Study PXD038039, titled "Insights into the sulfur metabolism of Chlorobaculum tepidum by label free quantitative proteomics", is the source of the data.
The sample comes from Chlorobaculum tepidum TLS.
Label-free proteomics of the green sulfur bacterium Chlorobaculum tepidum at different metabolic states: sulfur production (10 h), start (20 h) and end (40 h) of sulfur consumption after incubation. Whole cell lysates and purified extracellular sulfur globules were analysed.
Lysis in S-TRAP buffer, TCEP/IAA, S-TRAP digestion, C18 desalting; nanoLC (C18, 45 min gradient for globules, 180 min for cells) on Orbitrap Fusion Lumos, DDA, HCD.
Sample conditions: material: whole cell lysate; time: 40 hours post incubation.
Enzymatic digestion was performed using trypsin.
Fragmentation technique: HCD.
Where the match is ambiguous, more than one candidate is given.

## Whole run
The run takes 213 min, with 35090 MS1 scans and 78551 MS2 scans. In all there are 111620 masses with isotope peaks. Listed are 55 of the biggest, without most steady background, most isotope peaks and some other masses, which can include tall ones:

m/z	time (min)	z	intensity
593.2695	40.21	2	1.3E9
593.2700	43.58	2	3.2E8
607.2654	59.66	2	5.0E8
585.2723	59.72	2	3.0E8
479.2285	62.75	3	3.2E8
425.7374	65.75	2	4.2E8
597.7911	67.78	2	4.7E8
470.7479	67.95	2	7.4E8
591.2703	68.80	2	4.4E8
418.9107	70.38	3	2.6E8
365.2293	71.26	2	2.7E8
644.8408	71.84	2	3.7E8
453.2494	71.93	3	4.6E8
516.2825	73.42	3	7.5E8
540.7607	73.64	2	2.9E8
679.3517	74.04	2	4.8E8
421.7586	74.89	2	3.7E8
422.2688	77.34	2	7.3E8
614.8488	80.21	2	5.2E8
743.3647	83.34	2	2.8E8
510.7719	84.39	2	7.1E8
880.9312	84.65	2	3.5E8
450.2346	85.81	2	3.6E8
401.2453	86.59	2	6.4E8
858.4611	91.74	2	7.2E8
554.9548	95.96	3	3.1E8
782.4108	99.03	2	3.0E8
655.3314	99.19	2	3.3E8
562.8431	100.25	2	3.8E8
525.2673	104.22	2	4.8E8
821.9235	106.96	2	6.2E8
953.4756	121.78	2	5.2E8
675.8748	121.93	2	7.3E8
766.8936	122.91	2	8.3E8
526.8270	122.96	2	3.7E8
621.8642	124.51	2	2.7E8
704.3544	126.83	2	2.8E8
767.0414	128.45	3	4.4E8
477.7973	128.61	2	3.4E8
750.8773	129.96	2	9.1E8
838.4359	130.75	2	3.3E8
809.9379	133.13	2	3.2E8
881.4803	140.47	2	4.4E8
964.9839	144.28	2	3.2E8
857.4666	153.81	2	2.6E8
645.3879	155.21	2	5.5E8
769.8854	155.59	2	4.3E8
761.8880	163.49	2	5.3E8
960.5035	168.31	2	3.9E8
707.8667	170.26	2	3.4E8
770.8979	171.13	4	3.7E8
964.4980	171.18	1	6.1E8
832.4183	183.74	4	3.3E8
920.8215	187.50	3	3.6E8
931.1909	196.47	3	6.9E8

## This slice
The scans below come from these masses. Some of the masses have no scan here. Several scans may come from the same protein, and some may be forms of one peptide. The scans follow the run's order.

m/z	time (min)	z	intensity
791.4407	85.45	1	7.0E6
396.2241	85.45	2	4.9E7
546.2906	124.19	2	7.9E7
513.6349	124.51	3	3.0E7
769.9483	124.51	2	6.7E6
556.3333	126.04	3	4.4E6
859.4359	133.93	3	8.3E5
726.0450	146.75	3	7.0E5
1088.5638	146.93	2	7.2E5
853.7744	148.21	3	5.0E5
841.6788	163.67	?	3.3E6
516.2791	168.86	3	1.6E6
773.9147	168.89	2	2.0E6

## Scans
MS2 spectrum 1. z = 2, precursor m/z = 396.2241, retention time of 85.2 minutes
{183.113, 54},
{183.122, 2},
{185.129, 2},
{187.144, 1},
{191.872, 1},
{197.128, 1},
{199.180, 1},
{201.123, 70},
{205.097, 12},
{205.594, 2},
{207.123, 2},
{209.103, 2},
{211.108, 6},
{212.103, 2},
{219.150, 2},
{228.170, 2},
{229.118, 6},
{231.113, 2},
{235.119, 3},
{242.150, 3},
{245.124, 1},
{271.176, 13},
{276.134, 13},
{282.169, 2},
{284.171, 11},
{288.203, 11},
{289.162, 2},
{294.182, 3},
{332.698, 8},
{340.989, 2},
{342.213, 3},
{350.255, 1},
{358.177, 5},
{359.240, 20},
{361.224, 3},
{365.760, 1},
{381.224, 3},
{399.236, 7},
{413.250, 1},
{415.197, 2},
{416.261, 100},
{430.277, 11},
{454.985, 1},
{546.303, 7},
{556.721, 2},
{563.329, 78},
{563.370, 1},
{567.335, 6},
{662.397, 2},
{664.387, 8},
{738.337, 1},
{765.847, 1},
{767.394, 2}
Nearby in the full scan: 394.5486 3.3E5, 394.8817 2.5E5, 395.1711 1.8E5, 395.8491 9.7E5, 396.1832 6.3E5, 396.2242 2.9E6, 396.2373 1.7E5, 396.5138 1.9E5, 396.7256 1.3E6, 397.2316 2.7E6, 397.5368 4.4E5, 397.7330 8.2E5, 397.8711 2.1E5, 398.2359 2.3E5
What each peak is: y4 416.261; y5 563.329; a2 201.123; y3 359.240; int(FGA) 276.134; y2-NH3 271.176; int(FG) 205.097; y2 288.203; y5-NH3 546.303; y4-NH3 399.236; b2 229.118; b2-H2O 211.108; b3-H2O 358.177; int(GAL) 242.150; y3-NH3 342.213; y6 662.397; b4-H2O 415.197; int(AL) 185.129; y5++ 282.169
Proposed peptides:
1) EVFGALR - secure, 99%

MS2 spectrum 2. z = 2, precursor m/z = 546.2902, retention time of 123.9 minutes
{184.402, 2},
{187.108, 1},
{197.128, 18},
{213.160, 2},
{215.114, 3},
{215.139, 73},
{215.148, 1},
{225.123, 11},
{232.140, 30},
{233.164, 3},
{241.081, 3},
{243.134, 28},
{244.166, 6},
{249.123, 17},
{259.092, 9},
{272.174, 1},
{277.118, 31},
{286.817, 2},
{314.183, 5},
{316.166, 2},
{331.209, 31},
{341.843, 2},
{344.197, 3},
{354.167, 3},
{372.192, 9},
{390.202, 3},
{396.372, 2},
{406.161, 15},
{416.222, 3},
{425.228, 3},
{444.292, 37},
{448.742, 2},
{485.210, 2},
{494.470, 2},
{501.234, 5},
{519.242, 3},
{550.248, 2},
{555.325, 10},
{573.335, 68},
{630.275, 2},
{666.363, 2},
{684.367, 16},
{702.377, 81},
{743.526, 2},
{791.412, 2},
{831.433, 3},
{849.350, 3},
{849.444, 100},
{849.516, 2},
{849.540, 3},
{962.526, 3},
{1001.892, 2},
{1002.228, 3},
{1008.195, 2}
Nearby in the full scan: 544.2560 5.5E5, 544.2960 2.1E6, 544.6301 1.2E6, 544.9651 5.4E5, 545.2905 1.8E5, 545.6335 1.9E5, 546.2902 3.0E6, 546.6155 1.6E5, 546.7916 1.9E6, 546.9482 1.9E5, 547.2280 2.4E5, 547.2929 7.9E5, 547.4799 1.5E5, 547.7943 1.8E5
What each peak is: y7 849.444; y6 702.377; a2 215.139; y5 573.335; y4 444.292; int(FE) 277.118; y3 331.209; y2 232.140; b2 243.134; int(FE-CO) 249.123; y6-H2O 684.367; int(FEE) 406.161; b2-H2O 225.123; y5-H2O 555.325; b3-H2O 372.192; int(EE) 259.092; y3-NH3 314.183; b4-H2O 501.234; b3 390.202; y7-H2O 831.433; b4 519.242; y7++ 425.228; y2-NH3 215.114; int(EE-H2O) 241.081; y8 962.526; y7-H2O++ 416.222; b5-H2O 630.275; int(IV) 213.160
Proposed peptides:
1) ELFEEIVGR - secure, 99%

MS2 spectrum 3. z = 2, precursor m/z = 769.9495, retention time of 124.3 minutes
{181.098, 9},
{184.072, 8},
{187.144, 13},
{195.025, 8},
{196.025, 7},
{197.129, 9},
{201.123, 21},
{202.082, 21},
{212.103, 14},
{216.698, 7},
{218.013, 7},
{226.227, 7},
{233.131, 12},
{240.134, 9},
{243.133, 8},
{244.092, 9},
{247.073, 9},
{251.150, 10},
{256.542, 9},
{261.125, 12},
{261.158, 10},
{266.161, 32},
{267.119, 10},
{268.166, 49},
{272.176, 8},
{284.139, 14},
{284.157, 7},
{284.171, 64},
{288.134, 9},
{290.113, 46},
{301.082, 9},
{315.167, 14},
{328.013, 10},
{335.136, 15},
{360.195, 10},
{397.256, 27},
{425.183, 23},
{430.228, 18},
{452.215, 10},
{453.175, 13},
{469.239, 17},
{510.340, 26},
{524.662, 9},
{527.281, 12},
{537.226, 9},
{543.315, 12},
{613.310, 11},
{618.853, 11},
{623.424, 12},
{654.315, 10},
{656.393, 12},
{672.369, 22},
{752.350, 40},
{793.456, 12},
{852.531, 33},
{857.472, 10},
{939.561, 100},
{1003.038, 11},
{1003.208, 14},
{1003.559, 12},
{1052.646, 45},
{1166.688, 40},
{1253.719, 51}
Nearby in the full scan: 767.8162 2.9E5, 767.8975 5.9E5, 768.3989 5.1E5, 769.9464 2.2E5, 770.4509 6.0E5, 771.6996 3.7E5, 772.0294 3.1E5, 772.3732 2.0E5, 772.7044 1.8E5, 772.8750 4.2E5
What each peak is: y8 939.561; y2 284.171; y11 1253.719; b3-H2O 268.166; y9 1052.646; y10 1166.688; y7 852.531; y2-H2O 266.161; y3 397.256; y4 510.340; int(LS) 201.123; int(SN) 202.082; int(LSTQ) 430.228; b5-H2O 469.239; int(LSN) 315.167; y5 623.424; y11-NH3++ 618.853; int(IH) 251.150; int(SN-H2O) 184.072
Proposed peptides:
1) ATLSNLSTQLLIHK - secure, 99%

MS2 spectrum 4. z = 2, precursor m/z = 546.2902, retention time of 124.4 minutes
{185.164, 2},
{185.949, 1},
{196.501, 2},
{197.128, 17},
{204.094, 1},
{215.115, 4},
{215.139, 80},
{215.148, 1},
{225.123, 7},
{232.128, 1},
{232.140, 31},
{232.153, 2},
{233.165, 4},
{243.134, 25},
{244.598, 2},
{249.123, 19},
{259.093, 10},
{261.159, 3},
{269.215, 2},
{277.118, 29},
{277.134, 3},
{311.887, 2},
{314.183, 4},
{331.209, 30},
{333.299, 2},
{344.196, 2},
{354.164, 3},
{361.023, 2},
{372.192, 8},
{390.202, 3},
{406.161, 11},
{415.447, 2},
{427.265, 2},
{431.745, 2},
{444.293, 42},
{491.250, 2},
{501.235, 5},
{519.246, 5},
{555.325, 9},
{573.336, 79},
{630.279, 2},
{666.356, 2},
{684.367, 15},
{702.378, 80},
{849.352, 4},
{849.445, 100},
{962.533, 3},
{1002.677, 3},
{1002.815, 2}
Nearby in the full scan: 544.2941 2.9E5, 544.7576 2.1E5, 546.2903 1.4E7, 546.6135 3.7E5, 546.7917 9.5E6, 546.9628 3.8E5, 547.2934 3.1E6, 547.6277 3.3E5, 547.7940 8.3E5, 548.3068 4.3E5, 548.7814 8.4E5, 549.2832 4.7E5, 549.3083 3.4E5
The same precursor as scan 2. Shared peaks include scan 2's b4, y2, y3, y4, y5, y6, y7 and y8.
What each peak is: y7 849.445; a2 215.139; y6 702.378; y5 573.336; y4 444.293; y2 232.140; y3 331.209; int(FE) 277.118; b2 243.134; int(FE-CO) 249.123; y6-H2O 684.367; int(FEE) 406.161; int(EE) 259.093; y5-H2O 555.325; b3-H2O 372.192; b2-H2O 225.123; b4-H2O 501.235; b4 519.246; y3-NH3 314.183; int(LF-CO) 233.165; y2-NH3 215.115; y8 962.533; int(LF) 261.159; b3 390.202; b5-H2O 630.279; a4 491.250; y4-NH3 427.265
Proposed peptides:
1) ELFEEIVGR - secure, 99%

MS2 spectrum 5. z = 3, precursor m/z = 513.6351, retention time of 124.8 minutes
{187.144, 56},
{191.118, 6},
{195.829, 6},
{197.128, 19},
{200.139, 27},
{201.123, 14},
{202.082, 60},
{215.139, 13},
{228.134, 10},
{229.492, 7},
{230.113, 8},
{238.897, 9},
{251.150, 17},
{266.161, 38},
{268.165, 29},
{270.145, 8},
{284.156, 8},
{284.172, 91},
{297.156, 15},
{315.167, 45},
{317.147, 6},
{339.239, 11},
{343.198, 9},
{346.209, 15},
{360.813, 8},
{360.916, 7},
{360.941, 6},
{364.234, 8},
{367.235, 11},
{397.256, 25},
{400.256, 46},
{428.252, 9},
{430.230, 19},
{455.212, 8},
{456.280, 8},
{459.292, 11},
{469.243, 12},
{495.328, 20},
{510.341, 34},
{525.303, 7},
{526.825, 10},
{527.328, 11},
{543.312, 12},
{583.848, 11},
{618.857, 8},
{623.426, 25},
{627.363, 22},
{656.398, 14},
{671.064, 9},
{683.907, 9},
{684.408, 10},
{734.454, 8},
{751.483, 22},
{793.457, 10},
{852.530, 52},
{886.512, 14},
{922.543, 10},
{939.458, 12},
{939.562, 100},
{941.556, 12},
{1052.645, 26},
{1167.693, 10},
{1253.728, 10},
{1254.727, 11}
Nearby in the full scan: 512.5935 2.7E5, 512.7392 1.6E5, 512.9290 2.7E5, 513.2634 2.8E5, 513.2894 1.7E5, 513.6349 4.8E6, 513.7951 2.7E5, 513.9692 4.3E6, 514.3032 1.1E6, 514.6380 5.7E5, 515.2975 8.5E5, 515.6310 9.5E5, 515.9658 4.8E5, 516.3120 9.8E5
The same neutral mass as scan 3, in a different charge state. Recurring here: that scan's y2, y3, y4, y5, y7, y8, y9 and y11.
What each peak is: y8 939.562; y2 284.172; int(SN) 202.082; int(TL-CO) 187.144; y7 852.530; int(LSN) 315.167; y2-H2O 266.161; y4 510.341; b3-H2O 268.165; int(NL-CO) 200.139; y9 1052.645; y5 623.426; y3 397.256; y6 751.483; y11++ 627.363; int(TL-H2O) 197.128; int(LSTQ) 430.230; int(IH) 251.150; int(LSN-H2O) 297.156; int(LS) 201.123; int(TL) 215.139; b5-H2O 469.243; y11 isotope 1254.727; y9++ isotope 527.328; y10++ 583.848; y9++ 526.825; int(NL) 228.134; y8-NH3 922.543; y12++ isotope 684.408; y11 1253.728; y12++ 683.907; int(LSNL) 428.252; int(TQL) 343.198; int(LIH) 364.234; y6-NH3 734.454; y11-NH3++ 618.857; int(TQLL) 456.280; int(TQ) 230.113; int(STQ) 317.147
Proposed peptides:
1) ATLSNLSTQLLIHK - secure, 99%

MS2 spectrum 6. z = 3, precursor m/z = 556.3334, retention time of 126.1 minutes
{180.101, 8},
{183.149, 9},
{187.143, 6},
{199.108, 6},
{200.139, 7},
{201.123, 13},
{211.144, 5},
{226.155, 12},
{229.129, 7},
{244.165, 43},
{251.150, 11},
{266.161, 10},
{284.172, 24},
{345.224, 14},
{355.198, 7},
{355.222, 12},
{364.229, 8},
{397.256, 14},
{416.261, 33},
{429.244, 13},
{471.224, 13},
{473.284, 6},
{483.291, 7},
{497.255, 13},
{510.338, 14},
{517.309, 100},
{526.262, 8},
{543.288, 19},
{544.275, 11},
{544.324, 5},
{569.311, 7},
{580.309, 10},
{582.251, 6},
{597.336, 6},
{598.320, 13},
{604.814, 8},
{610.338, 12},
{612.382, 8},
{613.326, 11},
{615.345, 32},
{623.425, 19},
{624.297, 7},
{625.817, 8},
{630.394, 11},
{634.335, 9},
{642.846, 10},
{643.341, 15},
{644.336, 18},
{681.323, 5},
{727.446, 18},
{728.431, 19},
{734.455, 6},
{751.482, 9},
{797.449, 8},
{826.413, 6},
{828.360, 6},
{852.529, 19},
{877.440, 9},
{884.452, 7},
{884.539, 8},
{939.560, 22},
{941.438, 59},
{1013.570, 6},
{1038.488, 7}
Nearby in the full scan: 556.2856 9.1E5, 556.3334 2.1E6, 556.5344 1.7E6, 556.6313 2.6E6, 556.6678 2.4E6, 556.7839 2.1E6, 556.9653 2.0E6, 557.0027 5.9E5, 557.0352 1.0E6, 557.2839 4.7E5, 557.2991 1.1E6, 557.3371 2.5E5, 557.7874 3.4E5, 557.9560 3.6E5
Relative to scan 3, the neutral mass is about 128.09 Da heavier. The peaks in common include scan 3's y2, y3, y4, y5, y7 and y8.
What each peak is: b6 615.345; y2 284.172; y8 939.560; y7 852.529; y5 623.425; b7 728.431; y3 397.256; y4 510.338; b6-NH3 598.320; y2-H2O 266.161; y6 751.482; b8-H2O 797.449; b2 200.139; b5-H2O 483.291; b6-H2O 597.336; y6-NH3 734.455
Proposed peptides:
1) KATLSNLSTQLLIHK - secure, 99%
Probably mixed in: LM(+15.99)VHISEDPLTAVAR/3 at m/z 556.63, with y3 345.224; y4 416.261; b4 497.255; y5 517.309; b5 610.338; y6 630.394; y7 727.446; b7 826.413; b8 941.438; b9 1038.488

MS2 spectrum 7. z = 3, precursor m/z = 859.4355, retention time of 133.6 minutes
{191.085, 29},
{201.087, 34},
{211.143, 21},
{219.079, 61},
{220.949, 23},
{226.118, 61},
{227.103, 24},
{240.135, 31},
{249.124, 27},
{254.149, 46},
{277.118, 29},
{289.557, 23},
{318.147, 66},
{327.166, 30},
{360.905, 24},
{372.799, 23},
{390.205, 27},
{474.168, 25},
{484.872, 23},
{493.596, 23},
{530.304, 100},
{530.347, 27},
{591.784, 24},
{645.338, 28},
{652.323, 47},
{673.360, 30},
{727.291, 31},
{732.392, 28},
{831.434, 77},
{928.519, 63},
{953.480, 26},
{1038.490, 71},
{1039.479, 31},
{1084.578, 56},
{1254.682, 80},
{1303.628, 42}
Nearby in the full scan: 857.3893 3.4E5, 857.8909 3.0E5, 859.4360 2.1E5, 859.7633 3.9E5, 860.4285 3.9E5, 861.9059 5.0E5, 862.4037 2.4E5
What each peak is: y12 1254.682; b3 318.147; y8 928.519; b2 219.079; b3-CH4SO 254.149; b12-H2O 1303.628; int(AAP) 240.135; int(APSA) 327.166; b6 673.360; a2 191.085; y6 732.392
Proposed peptides:
1) M(+15.99)AVIELVDYAEAPSAAPVVSKQDR as its M+1 isotope - favoured, 80%

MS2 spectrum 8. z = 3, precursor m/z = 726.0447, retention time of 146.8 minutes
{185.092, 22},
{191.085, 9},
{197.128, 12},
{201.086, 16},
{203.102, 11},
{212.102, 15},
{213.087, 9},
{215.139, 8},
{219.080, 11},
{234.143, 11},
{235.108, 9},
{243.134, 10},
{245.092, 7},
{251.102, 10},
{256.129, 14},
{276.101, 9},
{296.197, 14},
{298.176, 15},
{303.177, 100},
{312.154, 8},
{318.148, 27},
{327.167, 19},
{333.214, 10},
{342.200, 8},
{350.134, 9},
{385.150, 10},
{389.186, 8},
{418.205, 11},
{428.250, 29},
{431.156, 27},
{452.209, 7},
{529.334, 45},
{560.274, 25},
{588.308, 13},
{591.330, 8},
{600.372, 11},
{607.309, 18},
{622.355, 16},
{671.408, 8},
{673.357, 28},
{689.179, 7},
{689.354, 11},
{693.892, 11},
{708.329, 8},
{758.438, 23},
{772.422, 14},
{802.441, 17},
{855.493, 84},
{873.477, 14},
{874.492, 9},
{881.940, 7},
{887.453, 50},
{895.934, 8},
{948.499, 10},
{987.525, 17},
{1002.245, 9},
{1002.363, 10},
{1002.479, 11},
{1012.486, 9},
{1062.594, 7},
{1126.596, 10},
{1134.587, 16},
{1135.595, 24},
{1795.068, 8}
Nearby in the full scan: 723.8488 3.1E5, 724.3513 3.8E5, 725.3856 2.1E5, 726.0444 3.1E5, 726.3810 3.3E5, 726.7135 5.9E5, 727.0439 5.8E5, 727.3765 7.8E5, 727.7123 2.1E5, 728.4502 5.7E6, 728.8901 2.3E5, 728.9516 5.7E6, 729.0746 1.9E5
What each peak is: y9 855.493; b8 887.453; y5 529.334; y9++ 428.250; b6 673.357; b3 318.148; b5 560.274; y8 758.438; int(APSA) 327.167; int(APS) 256.129; int(PVV) 296.197; b7 772.422; y6 600.372; y2 234.143; b2 219.080; y3 333.214; a2 191.085; int(DYA) 350.134; y7 671.408; int(VIE) 342.200
Proposed peptides:
1) M(+15.99)AVIELVDYAEAPSAAPVVSK - secure, 99%

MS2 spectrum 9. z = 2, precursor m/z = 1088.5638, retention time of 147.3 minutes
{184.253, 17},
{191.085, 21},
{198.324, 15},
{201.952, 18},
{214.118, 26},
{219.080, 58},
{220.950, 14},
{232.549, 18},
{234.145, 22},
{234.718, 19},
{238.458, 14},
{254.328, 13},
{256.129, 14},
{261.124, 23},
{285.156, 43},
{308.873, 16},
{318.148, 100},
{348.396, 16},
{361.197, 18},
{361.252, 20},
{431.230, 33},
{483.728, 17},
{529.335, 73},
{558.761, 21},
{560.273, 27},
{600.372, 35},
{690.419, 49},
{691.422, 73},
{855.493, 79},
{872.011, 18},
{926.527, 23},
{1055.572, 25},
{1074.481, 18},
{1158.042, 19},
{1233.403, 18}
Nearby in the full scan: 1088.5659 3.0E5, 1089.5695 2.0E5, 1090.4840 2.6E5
Same neutral mass as scan 8, in a different charge state. Recurring here: scan 8's b2, b3, b5, y2, y5, y6 and y9.
What each peak is: b3 318.148; y9 855.493; y5 529.335; b2 219.080; y6 600.372; b4 431.230; b5 560.273; y11 1055.572; y10 926.527; y2 234.145; a2 191.085; int(APS) 256.129
Proposed peptides:
1) M(+15.99)AVIELVDYAEAPSAAPVVSK - secure, 99%

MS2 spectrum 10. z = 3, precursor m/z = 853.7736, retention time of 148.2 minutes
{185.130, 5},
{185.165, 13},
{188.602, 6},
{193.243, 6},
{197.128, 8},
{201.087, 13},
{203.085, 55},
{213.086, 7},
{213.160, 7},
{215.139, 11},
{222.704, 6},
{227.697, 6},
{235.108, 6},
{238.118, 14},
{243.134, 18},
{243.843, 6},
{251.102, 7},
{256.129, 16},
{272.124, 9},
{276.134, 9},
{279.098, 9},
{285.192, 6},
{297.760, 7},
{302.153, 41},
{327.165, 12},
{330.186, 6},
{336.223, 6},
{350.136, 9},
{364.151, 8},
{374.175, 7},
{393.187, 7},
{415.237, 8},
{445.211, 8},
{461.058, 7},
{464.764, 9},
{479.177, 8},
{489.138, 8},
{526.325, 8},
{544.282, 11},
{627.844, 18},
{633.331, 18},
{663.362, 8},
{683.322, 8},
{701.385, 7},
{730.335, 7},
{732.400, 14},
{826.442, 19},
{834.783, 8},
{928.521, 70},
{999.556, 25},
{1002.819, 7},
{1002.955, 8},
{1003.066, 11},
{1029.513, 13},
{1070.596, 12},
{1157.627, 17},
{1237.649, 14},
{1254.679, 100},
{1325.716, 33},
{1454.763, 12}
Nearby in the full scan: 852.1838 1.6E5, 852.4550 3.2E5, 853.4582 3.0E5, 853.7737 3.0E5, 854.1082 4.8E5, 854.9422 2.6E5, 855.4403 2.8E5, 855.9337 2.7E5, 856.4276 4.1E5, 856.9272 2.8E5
What each peak is: y12 1254.679; y8 928.521; b2 203.085; b3 302.153; y13 1325.716; y9 999.556; int(IE) 243.134; y12++ 627.844; y5 633.331; y11 1157.627; int(APS) 256.129; int(APS-H2O) 238.118; y12-NH3 1237.649; y6 732.400; int(AE) 201.087; int(VI-CO) 185.165; int(APSA) 327.165; y14 1454.763; y10 1070.596; int(IE-CO) 215.139; b5 544.282; int(DY) 279.098; int(AEA) 272.124; int(DYA) 350.136; y8++ 464.764; b4 415.237; int(DYAE) 479.177; int(YAE) 364.151; int(PV) 197.128; y13++ 663.362; int(VI) 213.160; int(DY-CO) 251.102; int(YA) 235.108
Proposed peptides:
1) MAVIELVDYAEAPSAAPVVSKQDR - secure, 99%

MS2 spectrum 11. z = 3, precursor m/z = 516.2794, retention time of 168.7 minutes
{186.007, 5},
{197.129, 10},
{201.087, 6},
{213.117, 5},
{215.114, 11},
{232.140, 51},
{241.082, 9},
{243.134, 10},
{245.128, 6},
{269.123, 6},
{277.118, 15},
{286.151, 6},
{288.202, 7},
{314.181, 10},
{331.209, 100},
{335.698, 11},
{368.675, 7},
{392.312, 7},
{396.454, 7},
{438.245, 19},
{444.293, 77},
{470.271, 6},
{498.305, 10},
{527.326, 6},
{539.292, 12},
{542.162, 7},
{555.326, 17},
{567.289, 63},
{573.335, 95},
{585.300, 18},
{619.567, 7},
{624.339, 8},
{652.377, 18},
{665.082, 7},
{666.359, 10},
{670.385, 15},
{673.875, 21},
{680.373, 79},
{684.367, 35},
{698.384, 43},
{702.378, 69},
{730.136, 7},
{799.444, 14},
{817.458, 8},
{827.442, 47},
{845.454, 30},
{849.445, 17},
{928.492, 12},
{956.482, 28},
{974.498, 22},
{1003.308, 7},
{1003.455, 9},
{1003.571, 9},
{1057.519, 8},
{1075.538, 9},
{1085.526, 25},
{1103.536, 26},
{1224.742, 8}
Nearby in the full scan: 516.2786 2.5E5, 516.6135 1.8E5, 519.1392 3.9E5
Compared with scan 2, the neutral mass is about 455.25 Da heavier. The peaks in common include scan 2's y2, y3, y4, y5, y6 and y7. Shifted by that mass: that scan's b2 to 698.384 (b6 here), b3 to 845.454 (b7 here), b4 to 974.498 (b8 here).
What each peak is: y3 331.209; y5 573.335; b6-H2O 680.373; y4 444.293; y6 702.378; b5-H2O 567.289; y2 232.140; b7-H2O 827.442; b6 698.384; y6-H2O 684.367; b7 845.454; b8-H2O 956.482; b9 1103.536; b9-H2O 1085.526; b8 974.498; y11++ 673.875; b4-H2O 438.245; b5 585.300; y7 849.445; y5-H2O 555.326; int(FE) 277.118; a6 670.385; y2-NH3 215.114; int(VREL) 498.305; int(EL) 243.134; y3-NH3 314.181; a9 1075.538; y10++ 624.339; a7 817.458; int(RE) 286.151; b2 201.087
Proposed peptides:
1) EAVRELFEEIVGR - secure, 99%

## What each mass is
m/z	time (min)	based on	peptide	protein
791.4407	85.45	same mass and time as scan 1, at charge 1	EVFGALR	rplQ
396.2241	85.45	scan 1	EVFGALR	rplQ
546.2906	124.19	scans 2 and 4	ELFEEIVGR	rplQ
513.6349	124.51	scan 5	ATLSNLSTQLLIHK	rplQ
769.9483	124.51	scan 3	ATLSNLSTQLLIHK	rplQ
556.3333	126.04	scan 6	KATLSNLSTQLLIHK	rplQ
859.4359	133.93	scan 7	M(+15.99)AVIELVDYAEAPSAAPVVSKQDR as its M+1 isotope (uncertain)	rplQ, if the peptide is right
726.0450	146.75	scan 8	M(+15.99)AVIELVDYAEAPSAAPVVSK	rplQ
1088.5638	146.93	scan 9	M(+15.99)AVIELVDYAEAPSAAPVVSK	rplQ
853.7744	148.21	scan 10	MAVIELVDYAEAPSAAPVVSKQDR	rplQ
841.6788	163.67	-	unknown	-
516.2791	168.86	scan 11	EAVRELFEEIVGR	rplQ
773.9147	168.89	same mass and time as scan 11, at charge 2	EAVRELFEEIVGR	rplQ

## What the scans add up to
- Scans 1, 2, 3, 4, 5, 6, 8, 9, 10 and 11: 7 peptides of Large ribosomal subunit protein bL17 (rplQ, Q8KAJ9). These scans cover residues 18-32, 65-71, 74-86 and 110-133 of its 157 residues. Scan 7 may belong here too.